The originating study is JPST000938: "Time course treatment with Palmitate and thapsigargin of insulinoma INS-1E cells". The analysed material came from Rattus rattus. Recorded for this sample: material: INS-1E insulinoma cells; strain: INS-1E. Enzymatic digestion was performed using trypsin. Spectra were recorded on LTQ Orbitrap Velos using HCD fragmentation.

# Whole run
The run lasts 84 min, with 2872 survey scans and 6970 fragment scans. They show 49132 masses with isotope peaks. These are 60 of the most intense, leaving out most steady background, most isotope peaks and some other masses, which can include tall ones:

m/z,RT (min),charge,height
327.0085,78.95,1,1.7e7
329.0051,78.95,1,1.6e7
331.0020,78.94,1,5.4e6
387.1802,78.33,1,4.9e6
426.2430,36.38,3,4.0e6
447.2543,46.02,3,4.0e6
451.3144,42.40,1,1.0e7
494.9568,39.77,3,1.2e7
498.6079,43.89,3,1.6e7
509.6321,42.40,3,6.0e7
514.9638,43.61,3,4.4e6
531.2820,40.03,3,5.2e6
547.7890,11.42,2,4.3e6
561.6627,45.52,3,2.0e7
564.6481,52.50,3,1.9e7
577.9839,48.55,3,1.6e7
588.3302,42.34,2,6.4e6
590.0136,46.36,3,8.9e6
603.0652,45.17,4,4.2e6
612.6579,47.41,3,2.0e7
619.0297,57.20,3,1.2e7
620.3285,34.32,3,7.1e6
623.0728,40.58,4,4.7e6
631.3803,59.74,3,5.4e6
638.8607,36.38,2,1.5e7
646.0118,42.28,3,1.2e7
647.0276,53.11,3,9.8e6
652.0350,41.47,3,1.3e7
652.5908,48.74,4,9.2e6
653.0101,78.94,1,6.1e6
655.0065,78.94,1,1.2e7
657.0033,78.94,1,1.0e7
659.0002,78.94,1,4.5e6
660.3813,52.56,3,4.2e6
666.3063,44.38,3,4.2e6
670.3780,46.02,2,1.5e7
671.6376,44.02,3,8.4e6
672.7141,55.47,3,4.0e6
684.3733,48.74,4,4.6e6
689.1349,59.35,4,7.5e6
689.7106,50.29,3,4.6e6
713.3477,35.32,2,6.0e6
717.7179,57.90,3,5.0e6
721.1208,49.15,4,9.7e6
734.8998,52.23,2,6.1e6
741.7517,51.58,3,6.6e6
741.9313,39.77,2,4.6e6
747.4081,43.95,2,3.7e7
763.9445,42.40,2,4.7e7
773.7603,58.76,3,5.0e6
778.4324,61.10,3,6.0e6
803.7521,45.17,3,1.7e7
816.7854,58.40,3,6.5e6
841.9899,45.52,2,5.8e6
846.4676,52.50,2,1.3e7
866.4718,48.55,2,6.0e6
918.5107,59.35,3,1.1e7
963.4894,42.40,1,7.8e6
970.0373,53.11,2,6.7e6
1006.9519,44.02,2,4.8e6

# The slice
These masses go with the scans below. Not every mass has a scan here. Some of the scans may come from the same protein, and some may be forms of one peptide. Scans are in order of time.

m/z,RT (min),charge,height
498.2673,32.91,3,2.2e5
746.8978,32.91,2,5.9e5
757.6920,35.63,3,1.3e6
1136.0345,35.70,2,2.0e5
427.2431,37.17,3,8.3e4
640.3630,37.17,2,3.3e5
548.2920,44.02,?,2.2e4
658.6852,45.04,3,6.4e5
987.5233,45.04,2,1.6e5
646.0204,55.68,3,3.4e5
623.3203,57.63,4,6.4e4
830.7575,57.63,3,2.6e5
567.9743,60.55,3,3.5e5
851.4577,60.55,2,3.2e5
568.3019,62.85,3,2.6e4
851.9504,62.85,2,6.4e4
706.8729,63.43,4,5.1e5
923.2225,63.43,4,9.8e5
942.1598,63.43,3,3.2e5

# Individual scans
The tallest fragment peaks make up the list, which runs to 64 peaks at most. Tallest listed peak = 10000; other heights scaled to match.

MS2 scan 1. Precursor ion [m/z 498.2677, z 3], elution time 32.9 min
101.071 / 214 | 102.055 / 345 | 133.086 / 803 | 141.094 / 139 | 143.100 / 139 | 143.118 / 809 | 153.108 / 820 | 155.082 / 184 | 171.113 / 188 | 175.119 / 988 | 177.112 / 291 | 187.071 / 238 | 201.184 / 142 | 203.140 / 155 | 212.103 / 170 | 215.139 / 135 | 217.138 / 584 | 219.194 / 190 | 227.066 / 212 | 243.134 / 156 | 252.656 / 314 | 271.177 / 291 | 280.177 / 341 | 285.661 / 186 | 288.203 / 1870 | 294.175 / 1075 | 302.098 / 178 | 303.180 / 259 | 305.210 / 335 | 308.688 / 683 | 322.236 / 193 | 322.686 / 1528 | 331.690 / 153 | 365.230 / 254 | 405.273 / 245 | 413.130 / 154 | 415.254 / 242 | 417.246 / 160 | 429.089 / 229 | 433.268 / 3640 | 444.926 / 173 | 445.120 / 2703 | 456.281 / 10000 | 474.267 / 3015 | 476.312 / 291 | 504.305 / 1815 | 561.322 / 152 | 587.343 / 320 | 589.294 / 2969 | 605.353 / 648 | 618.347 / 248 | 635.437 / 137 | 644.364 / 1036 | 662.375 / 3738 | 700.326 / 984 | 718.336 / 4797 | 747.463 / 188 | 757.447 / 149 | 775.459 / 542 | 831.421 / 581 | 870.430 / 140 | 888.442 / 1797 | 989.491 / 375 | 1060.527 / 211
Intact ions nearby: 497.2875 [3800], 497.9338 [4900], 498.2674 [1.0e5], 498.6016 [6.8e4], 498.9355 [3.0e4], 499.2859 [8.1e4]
Peak identities:
175.119  y1 +R
288.203  y2 +L
417.246  y3 +E
474.267  y4 +G
589.294  y5 +D
718.336  y6 +E
831.421  y7 +I
888.442  y8 +G
989.491  y9 +T
1060.527  y10 +A
433.268  b1 +[iTRAQ8plex]-Q
504.305  b2 +A
605.353  b3 +T
662.375  b4 +G
775.459  b5 +I
271.177  y2-NH3
700.326  y6-H2O
870.430  y8-H2O
587.343  b3-H2O
644.364  b4-H2O
757.447  b5-H2O
405.273  a1
476.312  a2
747.463  a5
143.118  internal-GI-CO
171.113  internal-GI
187.071  internal-GE
215.139  internal-IE-CO
243.134  internal-IE
302.098  internal-EDG
101.071  Q immonium
102.055  E immonium
305.210  tag ion
Match: [iTRAQ8plex]-QATGIEDGELR, 99%

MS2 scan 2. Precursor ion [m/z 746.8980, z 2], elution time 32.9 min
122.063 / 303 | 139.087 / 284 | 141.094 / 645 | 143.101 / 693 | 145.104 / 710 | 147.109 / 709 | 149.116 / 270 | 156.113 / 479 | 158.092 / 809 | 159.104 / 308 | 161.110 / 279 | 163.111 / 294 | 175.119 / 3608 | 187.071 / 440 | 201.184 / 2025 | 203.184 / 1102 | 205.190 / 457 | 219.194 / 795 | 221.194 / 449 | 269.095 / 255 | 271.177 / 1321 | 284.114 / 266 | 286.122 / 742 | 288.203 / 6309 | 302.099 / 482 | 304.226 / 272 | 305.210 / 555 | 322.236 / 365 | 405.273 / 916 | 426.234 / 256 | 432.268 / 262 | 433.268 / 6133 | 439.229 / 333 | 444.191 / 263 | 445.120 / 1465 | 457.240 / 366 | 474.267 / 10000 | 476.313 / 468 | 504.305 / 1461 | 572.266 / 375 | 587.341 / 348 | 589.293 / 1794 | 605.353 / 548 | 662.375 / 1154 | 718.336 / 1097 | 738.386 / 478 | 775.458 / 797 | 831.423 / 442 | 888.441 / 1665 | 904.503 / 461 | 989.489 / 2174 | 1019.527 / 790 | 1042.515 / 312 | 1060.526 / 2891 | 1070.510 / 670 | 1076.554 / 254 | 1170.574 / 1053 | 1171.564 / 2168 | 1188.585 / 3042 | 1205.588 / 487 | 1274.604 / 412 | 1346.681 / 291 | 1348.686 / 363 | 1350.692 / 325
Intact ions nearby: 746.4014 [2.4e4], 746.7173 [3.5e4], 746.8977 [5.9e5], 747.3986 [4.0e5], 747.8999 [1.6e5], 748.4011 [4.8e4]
The same neutral mass as scan 1, at another charge and at about the same time. The peaks in common include scan 1's y2, y4, y5, y6, y7, y8, y9 and y10.
Peak identities:
175.119  y1 +R
288.203  y2 +L
474.267  y4 +GE
589.293  y5 +D
718.336  y6 +E
831.423  y7 +I
888.441  y8 +G
989.489  y9 +T
1060.526  y10 +A
433.268  b1 +[iTRAQ8plex]-Q
504.305  b2 +A
605.353  b3 +T
662.375  b4 +G
775.458  b5 +I
904.503  b6 +E
1019.527  b7 +D
1076.554  b8 +G
1205.588  b9 +E
158.092  y1-NH3
271.177  y2-NH3
457.240  y4-NH3
572.266  y5-NH3
1042.515  y10-H2O
587.341  b3-H2O
405.273  a1
476.313  a2
738.386  p-NH3²⁺
187.071  internal-GE
302.099  internal-EDG
305.210  tag ion
Match: [iTRAQ8plex]-QATGIEDGELR, 99%

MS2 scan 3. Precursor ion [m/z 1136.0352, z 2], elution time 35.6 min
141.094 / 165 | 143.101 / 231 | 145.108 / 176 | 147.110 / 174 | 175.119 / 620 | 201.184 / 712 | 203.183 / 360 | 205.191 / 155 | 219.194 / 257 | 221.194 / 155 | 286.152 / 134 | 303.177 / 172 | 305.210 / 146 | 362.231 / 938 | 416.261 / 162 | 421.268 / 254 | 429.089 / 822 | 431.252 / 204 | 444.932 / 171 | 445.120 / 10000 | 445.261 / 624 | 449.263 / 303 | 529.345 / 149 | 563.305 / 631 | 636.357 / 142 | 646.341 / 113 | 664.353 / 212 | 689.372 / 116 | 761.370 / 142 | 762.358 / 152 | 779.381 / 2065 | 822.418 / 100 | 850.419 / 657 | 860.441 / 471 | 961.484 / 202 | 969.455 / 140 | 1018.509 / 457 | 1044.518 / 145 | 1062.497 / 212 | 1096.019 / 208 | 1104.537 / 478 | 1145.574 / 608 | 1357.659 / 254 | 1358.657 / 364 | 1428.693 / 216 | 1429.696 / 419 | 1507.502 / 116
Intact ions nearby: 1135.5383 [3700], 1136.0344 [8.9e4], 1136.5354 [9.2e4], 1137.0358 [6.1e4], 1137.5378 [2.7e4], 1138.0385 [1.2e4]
Peak identities:
175.119  y1 +R
303.177  y2 +Q
416.261  y3 +L
529.345  y4 +L
689.372  y5 +C[Carbamidomethyl]
860.441  y7 +GN
961.484  y8 +T
362.231  b1 +[iTRAQ8plex]-G
449.263  b2 +S
563.305  b3 +N
664.353  b4 +T
779.381  b5 +D
850.419  b6 +A
1062.497  b8 +PD
286.152  y2-NH3
1044.518  y9-CH4SO
1145.574  y10-CH4SO
1357.659  y12-CH4SO
1428.693  y13-CH4SO
431.252  b2-H2O
646.341  b4-H2O
761.370  b5-H2O
762.358  b5-NH3
421.268  a2
636.357  a4
822.418  a6
305.210  tag ion
1358.657  y12-CH4SO isotope
Match: [iTRAQ8plex]-GSNTDAPDTM[Oxidation]TGNC[Carbamidomethyl]LLQR, 99%

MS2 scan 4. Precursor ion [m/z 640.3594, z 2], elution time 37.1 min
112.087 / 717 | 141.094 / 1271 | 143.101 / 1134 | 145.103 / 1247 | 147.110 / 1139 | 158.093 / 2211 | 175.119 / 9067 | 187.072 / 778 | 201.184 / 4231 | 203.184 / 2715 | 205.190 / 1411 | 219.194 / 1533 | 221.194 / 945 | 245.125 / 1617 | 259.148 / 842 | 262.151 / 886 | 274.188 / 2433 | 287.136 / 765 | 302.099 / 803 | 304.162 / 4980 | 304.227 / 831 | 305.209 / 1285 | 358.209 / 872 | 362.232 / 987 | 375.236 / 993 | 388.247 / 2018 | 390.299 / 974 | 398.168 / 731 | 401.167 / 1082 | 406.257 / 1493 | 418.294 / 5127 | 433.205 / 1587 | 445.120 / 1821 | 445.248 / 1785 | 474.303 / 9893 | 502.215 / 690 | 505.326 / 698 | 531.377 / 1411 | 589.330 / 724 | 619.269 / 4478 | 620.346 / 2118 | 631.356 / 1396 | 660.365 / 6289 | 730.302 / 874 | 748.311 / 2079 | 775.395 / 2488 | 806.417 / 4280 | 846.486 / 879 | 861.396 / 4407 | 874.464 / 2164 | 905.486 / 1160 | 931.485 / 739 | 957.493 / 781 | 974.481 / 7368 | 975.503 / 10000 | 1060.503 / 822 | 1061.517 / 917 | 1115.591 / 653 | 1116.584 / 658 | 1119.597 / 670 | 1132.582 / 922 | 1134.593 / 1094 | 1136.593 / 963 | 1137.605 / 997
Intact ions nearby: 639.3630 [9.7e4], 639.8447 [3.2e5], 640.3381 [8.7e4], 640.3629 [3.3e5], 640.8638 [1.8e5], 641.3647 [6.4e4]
Peak identities:
175.119  y1 +R
262.151  y2 +S
375.236  y3 +L
474.303  y4 +V
589.330  y5 +D
660.365  y6 +A
775.395  y7 +D
874.464  y8 +V
406.257  b1 +[iTRAQ8plex]-T
505.326  b2 +V
806.417  b5 +DAD
905.486  b6 +V
158.093  y1-NH3
245.125  y2-NH3
358.209  y3-NH3
631.356  p-H2O²⁺
302.099  internal-DAD
401.167  internal-VDAD
112.087  R-NH3 immonium
305.209  tag ion
Match: [iTRAQ8plex]-TVDADVLSR, 99%
Likely also present: [iTRAQ8plex]-LLEGEEER (2+, m/z 639.84): y2 304.162, y3 433.205, b2 531.377, y5 619.269, y6 748.311, b5 846.486, y7 861.396

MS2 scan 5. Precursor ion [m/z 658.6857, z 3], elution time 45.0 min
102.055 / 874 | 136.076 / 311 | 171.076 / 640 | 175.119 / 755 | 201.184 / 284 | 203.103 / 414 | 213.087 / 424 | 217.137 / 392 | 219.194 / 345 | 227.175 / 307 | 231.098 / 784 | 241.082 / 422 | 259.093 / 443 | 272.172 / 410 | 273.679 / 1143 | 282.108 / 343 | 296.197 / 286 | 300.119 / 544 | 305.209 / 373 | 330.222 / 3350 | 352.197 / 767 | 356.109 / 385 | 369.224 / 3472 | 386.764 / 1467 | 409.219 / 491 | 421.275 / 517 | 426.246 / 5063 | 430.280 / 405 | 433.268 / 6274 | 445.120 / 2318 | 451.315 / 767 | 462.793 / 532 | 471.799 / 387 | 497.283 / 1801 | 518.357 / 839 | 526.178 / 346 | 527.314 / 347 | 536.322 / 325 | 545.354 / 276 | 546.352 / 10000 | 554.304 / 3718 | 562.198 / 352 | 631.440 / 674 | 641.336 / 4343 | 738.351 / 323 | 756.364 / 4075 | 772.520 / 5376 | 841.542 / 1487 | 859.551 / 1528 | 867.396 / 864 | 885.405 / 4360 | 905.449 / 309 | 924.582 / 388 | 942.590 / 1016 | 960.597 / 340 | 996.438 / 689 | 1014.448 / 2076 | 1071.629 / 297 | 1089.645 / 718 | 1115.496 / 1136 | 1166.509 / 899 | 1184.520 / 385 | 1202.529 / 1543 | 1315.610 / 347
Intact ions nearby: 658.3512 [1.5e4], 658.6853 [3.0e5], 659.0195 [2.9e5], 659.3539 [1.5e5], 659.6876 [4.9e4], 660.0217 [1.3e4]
Peak identities:
175.119  y1 +R
272.172  y2 +P
369.224  y3 +P
426.246  y4 +G
497.283  y5 +A
554.304  y6 +G
641.336  y7 +S
756.364  y8 +D
885.405  y9 +E
1014.448  y10 +E
1115.496  y11 +T
1202.529  y12 +S
1315.610  y13 +L
433.268  b1 +[iTRAQ8plex]-Q
546.352  b2 +I
772.520  b4 +LL
859.551  b5 +S
960.597  b6 +T
1089.645  b7 +E
352.197  y3-NH3
409.219  y4-NH3
738.351  y8-H2O
867.396  y9-H2O
996.438  y10-H2O
1184.520  y12-H2O
841.542  b5-H2O
942.590  b6-H2O
1071.629  b7-H2O
518.357  a2
631.440  a3
203.103  internal-TE-CO
213.087  internal-TE-H2O
227.175  internal-IL
231.098  internal-TE
241.082  internal-EE-H2O
259.093  internal-EE
102.055  E immonium
305.209  tag ion
Match: [iTRAQ8plex]-QILLSTEEDSGAGPPR, 99%

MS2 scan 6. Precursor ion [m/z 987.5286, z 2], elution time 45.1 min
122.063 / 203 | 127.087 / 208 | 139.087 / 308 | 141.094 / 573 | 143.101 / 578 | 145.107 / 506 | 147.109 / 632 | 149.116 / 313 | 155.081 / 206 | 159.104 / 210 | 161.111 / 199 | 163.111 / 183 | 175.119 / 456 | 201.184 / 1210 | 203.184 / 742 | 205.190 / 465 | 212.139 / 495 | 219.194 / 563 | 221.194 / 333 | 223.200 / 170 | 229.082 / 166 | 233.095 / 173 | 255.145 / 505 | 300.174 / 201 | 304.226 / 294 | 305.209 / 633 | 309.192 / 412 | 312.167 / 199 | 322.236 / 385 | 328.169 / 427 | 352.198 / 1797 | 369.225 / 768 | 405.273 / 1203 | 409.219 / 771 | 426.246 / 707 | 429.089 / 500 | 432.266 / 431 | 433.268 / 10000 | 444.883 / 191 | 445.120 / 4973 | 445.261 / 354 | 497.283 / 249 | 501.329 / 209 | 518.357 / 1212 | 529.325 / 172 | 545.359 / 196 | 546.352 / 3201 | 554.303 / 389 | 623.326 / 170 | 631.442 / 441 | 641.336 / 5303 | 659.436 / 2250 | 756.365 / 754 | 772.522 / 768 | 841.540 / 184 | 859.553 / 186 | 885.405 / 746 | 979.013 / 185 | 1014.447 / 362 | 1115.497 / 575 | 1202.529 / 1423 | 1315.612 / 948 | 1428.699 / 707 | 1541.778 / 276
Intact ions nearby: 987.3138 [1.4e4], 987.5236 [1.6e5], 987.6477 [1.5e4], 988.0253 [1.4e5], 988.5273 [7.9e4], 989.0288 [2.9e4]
The same neutral mass as scan 5, at another charge and at about the same time. Recurring here: scan 5's y6, y7, y8, y9, y10, y11, y12 and y13.
Peak identities:
175.119  y1 +R
369.225  y3 +PP
426.246  y4 +G
497.283  y5 +A
554.303  y6 +G
641.336  y7 +S
756.365  y8 +D
885.405  y9 +E
1014.447  y10 +E
1115.497  y11 +T
1202.529  y12 +S
1315.612  y13 +L
1428.699  y14 +L
1541.778  y15 +I
433.268  b1 +[iTRAQ8plex]-Q
546.352  b2 +I
659.436  b3 +L
772.522  b4 +L
859.553  b5 +S
255.145  y2-NH3
352.198  y3-NH3
409.219  y4-NH3
623.326  y7-H2O
529.325  b2-NH3
841.540  b5-H2O
405.273  a1
518.357  a2
631.442  a3
979.013  p-NH3²⁺
127.087  internal-GP-CO
155.081  internal-GP
305.209  tag ion
Match: [iTRAQ8plex]-QILLSTEEDSGAGPPR, 99%

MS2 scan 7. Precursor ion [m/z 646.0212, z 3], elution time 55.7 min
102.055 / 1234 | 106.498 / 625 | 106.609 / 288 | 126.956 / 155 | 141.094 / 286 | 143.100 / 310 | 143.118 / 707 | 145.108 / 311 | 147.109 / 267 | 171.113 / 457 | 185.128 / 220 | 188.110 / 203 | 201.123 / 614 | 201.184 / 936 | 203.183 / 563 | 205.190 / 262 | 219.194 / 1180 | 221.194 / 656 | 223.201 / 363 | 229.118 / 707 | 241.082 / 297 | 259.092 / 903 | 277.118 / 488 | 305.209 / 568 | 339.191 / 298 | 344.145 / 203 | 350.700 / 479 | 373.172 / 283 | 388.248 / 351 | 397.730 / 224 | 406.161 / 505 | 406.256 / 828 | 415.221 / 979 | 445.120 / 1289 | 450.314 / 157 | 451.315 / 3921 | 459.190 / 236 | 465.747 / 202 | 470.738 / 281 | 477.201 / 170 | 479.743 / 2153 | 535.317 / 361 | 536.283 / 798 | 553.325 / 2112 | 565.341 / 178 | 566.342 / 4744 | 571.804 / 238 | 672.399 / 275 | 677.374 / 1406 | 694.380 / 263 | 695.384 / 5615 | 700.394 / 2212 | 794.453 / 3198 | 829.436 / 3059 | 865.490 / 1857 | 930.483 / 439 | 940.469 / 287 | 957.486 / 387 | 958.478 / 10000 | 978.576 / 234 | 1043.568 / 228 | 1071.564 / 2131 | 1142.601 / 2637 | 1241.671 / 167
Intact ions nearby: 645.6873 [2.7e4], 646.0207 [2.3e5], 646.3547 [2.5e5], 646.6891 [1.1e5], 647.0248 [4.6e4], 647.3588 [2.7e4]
Peak identities:
451.315  y1 +K[iTRAQ8plex]
566.342  y2 +D
695.384  y3 +E
794.453  y4 +V
397.730  y4²⁺
865.490  y5 +A
978.576  y6 +L
406.256  b1 +[iTRAQ8plex]-T
553.325  b2 +F
700.394  b3 +F
829.436  b4 +E
958.478  b5 +E
1071.564  b6 +L
1142.601  b7 +A
1241.671  b8 +V
677.374  y3-H2O
339.191  y3-H2O²⁺
535.317  b2-H2O
940.469  b5-H2O
672.399  a3
930.483  a5
1043.568  a6
143.118  internal-AV-CO
171.113  internal-AV
185.128  internal-LA
201.123  internal-VE-CO
229.118  internal-VE
241.082  internal-EE-H2O
259.092  internal-EE
277.118  internal-FE
344.145  internal-VED
406.161  internal-FEE
102.055  E immonium
305.209  tag ion
Match: [iTRAQ8plex]-TFFEELAVEDK[iTRAQ8plex], 99%

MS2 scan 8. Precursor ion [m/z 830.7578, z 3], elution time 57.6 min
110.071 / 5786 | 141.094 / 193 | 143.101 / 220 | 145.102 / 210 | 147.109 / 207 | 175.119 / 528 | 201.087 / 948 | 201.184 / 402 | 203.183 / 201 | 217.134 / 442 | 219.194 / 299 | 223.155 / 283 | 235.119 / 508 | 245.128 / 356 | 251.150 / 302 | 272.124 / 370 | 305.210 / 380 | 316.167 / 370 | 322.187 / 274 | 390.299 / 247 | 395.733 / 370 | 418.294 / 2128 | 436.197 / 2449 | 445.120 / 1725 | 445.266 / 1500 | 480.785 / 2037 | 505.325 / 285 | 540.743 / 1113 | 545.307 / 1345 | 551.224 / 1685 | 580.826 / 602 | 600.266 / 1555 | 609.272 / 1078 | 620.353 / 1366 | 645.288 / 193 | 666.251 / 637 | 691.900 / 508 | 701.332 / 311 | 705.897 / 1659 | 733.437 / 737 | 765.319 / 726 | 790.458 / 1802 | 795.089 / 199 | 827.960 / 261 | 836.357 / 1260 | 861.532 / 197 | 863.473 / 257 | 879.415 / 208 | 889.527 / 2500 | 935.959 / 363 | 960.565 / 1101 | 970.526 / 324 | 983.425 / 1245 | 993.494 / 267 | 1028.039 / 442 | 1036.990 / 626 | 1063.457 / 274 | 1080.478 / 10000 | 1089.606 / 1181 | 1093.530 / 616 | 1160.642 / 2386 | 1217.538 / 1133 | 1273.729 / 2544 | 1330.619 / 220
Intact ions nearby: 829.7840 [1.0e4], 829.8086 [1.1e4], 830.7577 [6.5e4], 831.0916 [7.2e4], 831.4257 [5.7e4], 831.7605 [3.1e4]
Peak identities:
175.119  y1 +R
436.197  y3 +TC[Carbamidomethyl]
551.224  y4 +D
666.251  y5 +D
765.319  y6 +V
836.357  y7 +A
983.425  y8 +F
1080.478  y9 +P
540.743  y9²⁺
1217.538  y10 +H
609.272  y10²⁺
1330.619  y11 +L
701.332  y12²⁺ +A
879.415  y16²⁺
935.959  y17²⁺ +L
1036.990  y19²⁺ +SD
418.294  b1 +[iTRAQ8plex]-I
505.325  b2 +S
620.353  b3 +D
733.437  b4 +L
790.458  b5 +G
889.527  b6 +V
960.565  b7 +A
1089.606  b8 +E
1160.642  b9 +A
1273.729  b10 +L
705.897  b11²⁺ +H
827.960  b13²⁺ +PF
863.473  b14²⁺ +A
970.526  b16²⁺ +VD
1028.039  b17²⁺ +D
1063.457  y9-NH3
600.266  y10-H2O²⁺
390.299  a1
861.532  a6
201.087  internal-AE
217.134  internal-PF-CO
223.155  internal-LH-CO
235.119  internal-HP
245.128  internal-PF
251.150  internal-LH
272.124  internal-AEA
316.167  internal-PFA
322.187  internal-ALH
645.288  internal-PFAVDD
110.071  H immonium
305.210  tag ion
Match: [iTRAQ8plex]-ISDLGVAEALHPFAVDDTC[Carbamidomethyl]R, 99%

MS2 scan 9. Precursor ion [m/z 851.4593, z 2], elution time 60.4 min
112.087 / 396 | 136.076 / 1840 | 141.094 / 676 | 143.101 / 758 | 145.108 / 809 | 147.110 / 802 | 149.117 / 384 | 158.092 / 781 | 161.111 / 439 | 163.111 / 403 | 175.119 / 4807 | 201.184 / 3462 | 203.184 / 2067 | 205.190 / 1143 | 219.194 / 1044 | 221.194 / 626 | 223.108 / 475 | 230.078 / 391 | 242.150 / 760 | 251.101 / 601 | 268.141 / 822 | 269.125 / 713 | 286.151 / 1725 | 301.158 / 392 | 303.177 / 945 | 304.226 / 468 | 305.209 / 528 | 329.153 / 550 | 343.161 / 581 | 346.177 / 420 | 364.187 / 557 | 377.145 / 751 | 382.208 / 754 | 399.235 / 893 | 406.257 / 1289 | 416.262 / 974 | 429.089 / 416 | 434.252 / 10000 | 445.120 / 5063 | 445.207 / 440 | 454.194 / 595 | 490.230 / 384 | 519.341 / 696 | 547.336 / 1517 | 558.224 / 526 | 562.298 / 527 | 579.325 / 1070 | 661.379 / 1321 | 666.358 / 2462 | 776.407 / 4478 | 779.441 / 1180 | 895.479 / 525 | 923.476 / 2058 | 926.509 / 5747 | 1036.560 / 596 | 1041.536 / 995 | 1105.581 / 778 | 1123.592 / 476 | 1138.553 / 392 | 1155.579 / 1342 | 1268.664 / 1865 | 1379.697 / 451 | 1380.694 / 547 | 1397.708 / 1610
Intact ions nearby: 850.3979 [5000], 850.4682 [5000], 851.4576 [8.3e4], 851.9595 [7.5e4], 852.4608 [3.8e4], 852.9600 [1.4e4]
Peak identities:
175.119  y1 +R
303.177  y2 +Q
416.262  y3 +L
579.325  y4 +Y
666.358  y5 +S
779.441  y6 +I
926.509  y7 +F
1041.536  y8 +D
1155.579  y9 +N
1268.664  y10 +L
434.252  b1 +[iTRAQ8plex]-E
547.336  b2 +L
661.379  b3 +N
776.407  b4 +D
923.476  b5 +F
1036.560  b6 +I
1123.592  b7 +S
158.092  y1-NH3
286.151  y2-NH3
399.235  y3-NH3
562.298  y4-NH3
1138.553  y9-NH3
1105.581  b7-H2O
406.257  a1
519.341  a2
895.479  a5
223.108  internal-SY-CO
230.078  internal-ND
242.150  internal-LQ
251.101  internal-SY
343.161  internal-LND
346.177  internal-ISY-H2O
364.187  internal-ISY
377.145  internal-NDF
490.230  internal-LNDF
112.087  R-NH3 immonium
136.076  Y immonium
305.209  tag ion
Match: [iTRAQ8plex]-ELNDFISYLQR, 99%

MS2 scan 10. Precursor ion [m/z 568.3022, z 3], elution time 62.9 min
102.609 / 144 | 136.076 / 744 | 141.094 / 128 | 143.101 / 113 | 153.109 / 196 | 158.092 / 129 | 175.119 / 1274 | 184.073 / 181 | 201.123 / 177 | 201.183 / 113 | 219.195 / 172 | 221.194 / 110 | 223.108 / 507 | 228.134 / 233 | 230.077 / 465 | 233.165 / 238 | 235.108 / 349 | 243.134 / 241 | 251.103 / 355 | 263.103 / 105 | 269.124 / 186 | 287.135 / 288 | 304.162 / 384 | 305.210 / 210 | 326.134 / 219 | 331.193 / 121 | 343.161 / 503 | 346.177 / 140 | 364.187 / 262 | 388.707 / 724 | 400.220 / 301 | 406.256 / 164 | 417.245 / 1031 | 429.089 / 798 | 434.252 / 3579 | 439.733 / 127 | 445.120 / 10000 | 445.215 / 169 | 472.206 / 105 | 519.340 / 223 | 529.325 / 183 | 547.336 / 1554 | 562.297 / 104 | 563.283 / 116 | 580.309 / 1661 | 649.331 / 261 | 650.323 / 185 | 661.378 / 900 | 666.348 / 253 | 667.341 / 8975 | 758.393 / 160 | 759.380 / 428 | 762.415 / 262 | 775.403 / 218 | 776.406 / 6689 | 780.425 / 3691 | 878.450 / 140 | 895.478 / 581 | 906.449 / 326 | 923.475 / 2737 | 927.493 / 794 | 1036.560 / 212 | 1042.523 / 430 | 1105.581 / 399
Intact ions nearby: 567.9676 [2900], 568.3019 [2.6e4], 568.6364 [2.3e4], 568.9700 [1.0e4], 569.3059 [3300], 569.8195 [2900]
Against scan 9, this peptide measures about 0.98 Da heavier. Shared peaks include that scan's b1, b2, b3, b4, b5, b6 and y1. Moved by the same mass: that scan's y2 to 304.162, y3 to 417.245, y4 to 580.309, y5 to 667.341, y6 to 780.425.
Peak identities:
175.119  y1 +R
304.162  y2 +Q[Deamidated]
417.245  y3 +L
580.309  y4 +Y
667.341  y5 +S
780.425  y6 +I
927.493  y7 +F
1042.523  y8 +D
434.252  b1 +[iTRAQ8plex]-E
547.336  b2 +L
661.378  b3 +N
776.406  b4 +D
923.475  b5 +F
1036.560  b6 +I
158.092  y1-NH3
287.135  y2-NH3
400.220  y3-NH3
563.283  y4-NH3
649.331  y5-H2O
762.415  y6-H2O
529.325  b2-H2O
758.393  b4-H2O
759.380  b4-NH3
906.449  b5-NH3
1105.581  b7-H2O
406.256  a1
519.340  a2
895.478  a5
562.297  p-H2O³⁺
201.123  internal-IS
223.108  internal-SY-CO
228.134  internal-LN
230.077  internal-ND
235.108  internal-DF-CO
243.134  internal-LQ[Deamidated]
251.103  internal-SY
263.103  internal-DF
343.161  internal-LND
346.177  internal-ISY-H2O
364.187  internal-ISY
136.076  Y immonium
305.210  tag ion
650.323  y5-H2O isotope
Match: [iTRAQ8plex]-ELNDFISYLQ[Deamidated]R, 99%

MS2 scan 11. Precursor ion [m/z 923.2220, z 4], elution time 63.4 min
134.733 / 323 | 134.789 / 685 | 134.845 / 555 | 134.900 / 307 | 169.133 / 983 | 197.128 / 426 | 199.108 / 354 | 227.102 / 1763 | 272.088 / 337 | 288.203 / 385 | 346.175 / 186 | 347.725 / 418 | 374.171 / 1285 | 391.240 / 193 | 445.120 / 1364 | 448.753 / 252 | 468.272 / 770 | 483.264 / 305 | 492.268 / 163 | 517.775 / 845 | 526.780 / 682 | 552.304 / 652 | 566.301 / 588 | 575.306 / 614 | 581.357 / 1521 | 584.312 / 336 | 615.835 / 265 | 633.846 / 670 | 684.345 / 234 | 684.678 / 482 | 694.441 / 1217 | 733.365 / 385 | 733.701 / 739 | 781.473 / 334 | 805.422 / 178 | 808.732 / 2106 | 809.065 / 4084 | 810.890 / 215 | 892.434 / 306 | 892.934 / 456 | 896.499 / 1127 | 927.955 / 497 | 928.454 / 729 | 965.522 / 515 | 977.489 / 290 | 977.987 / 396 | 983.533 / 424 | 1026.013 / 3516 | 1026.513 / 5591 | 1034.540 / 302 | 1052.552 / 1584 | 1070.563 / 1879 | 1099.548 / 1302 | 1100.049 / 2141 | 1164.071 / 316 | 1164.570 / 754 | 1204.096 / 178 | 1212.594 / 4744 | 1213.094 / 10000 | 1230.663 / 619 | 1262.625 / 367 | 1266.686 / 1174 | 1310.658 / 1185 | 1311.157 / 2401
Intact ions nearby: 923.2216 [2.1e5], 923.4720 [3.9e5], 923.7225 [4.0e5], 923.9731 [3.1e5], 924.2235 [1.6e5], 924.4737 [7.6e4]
Peak identities:
288.203  y2 +LR
805.422  y6
810.890  y13²⁺
892.434  y14²⁺ +Y
927.955  y15²⁺ +A
977.489  y16²⁺ +V
1026.013  y17²⁺ +P
684.345  y17³⁺
1099.548  y18²⁺ +F
733.365  y18³⁺
1164.071  y19²⁺ +E
1212.594  y20²⁺ +P
808.732  y20³⁺
1310.658  y22²⁺ +PV
468.272  b1 +[iTRAQ8plex]-Y
581.357  b2 +I
694.441  b3 +L
781.473  b4 +S
896.499  b5 +D
983.533  b6 +S
1070.563  b7 +S
1266.686  b9 +PV
1204.096  y20-NH3²⁺
965.522  b6-H2O
1052.552  b7-H2O
374.171  internal-PEF
684.678  y17³⁺ isotope
733.701  y18³⁺ isotope
809.065  y20³⁺ isotope
892.934  y14²⁺ isotope
928.454  y15²⁺ isotope
977.987  y16²⁺ isotope
1026.513  y17²⁺ isotope
1100.049  y18²⁺ isotope
1164.570  y19²⁺ isotope
1213.094  y20²⁺ isotope
1311.157  y22²⁺ isotope
Match: [iTRAQ8plex]-YILSDSSPVPEFPVAYLTSENRDVW[Dioxidation]AELR, 80%; else anything else, 20%

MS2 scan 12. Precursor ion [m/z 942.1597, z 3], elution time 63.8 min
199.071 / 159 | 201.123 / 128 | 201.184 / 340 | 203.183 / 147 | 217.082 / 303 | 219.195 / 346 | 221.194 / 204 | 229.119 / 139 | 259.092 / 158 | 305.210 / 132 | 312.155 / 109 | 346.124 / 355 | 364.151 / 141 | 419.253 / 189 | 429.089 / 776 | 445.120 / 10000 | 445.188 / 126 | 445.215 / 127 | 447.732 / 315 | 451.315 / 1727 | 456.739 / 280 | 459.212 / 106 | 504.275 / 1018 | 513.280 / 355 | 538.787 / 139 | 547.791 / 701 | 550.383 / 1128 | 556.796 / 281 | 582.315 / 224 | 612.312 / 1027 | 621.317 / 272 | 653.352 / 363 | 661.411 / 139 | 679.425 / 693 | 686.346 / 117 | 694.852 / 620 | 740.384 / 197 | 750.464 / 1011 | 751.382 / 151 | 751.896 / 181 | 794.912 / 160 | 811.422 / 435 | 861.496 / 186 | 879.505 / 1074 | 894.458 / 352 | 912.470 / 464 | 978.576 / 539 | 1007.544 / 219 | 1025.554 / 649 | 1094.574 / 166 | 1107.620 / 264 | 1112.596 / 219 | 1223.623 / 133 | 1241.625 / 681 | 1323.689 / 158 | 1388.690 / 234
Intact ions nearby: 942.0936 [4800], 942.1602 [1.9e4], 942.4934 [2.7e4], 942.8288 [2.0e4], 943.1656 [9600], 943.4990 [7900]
Peak identities:
451.315  y1 +K[iTRAQ8plex]
550.383  y2 +V
679.425  y3 +E
750.464  y4 +A
879.505  y5 +E
978.576  y6 +V
1107.620  y7 +E
1323.689  y9 +SE
419.253  b1 +[iTRAQ8plex]-N
582.315  b2 +Y
653.352  b3 +A
740.384  b4 +S
811.422  b5 +A
912.470  b6 +T
1025.554  b7 +L
1241.625  b9 +SE
1388.690  b10 +F
661.411  y3-H2O
861.496  y5-H2O
894.458  b6-H2O
1094.574  b8-H2O
1223.623  b9-H2O
346.124  internal-SEE
364.151  internal-SEF
445.188  internal-SEEV
459.212  internal-LSEE
305.210  tag ion
Match: [iTRAQ8plex]-NYASATLSEFLSEEVEAEVK[iTRAQ8plex], 99%

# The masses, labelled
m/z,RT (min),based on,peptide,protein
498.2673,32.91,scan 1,[iTRAQ8plex]-QATGIEDGELR,a variant or close relative of Cul4a
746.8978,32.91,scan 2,[iTRAQ8plex]-QATGIEDGELR,a variant or close relative of Cul4a
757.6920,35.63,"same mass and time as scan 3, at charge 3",[iTRAQ8plex]-GSNTDAPDTM[Oxidation]TGNC[Carbamidomethyl]LLQR,Ankfy1
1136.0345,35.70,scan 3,[iTRAQ8plex]-GSNTDAPDTM[Oxidation]TGNC[Carbamidomethyl]LLQR,Ankfy1
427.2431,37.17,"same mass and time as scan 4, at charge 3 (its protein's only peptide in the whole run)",[iTRAQ8plex]-TVDADVLSR,Ncln (rests on one peptide)
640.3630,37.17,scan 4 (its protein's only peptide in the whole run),[iTRAQ8plex]-TVDADVLSR,Ncln (rests on one peptide)
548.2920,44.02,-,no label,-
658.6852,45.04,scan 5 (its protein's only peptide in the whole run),[iTRAQ8plex]-QILLSTEEDSGAGPPR,Arhgef1 (rests on one peptide)
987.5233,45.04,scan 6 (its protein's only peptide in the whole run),[iTRAQ8plex]-QILLSTEEDSGAGPPR,Arhgef1 (rests on one peptide)
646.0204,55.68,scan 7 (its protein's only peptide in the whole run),[iTRAQ8plex]-TFFEELAVEDK[iTRAQ8plex],Abcf1 (rests on one peptide)
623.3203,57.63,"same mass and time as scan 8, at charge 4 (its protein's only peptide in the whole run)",[iTRAQ8plex]-ISDLGVAEALHPFAVDDTC[Carbamidomethyl]R,Stk11 (rests on one peptide)
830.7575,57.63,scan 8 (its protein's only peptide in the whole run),[iTRAQ8plex]-ISDLGVAEALHPFAVDDTC[Carbamidomethyl]R,Stk11 (rests on one peptide)
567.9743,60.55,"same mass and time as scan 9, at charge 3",[iTRAQ8plex]-ELNDFISYLQR,Pdia3
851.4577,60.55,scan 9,[iTRAQ8plex]-ELNDFISYLQR,Pdia3
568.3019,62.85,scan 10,[iTRAQ8plex]-ELNDFISYLQ[Deamidated]R,Pdia3
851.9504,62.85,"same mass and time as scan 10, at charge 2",[iTRAQ8plex]-ELNDFISYLQ[Deamidated]R,Pdia3
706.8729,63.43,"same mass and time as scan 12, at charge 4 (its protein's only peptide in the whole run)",[iTRAQ8plex]-NYASATLSEFLSEEVEAEVK[iTRAQ8plex],Nop58 (rests on one peptide)
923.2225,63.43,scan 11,[iTRAQ8plex]-YILSDSSPVPEFPVAYLTSENRDVW[Dioxidation]AELR (uncertain),"Cpt2, if the peptide is right"
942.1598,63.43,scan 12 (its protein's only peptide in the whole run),[iTRAQ8plex]-NYASATLSEFLSEEVEAEVK[iTRAQ8plex],Nop58 (rests on one peptide)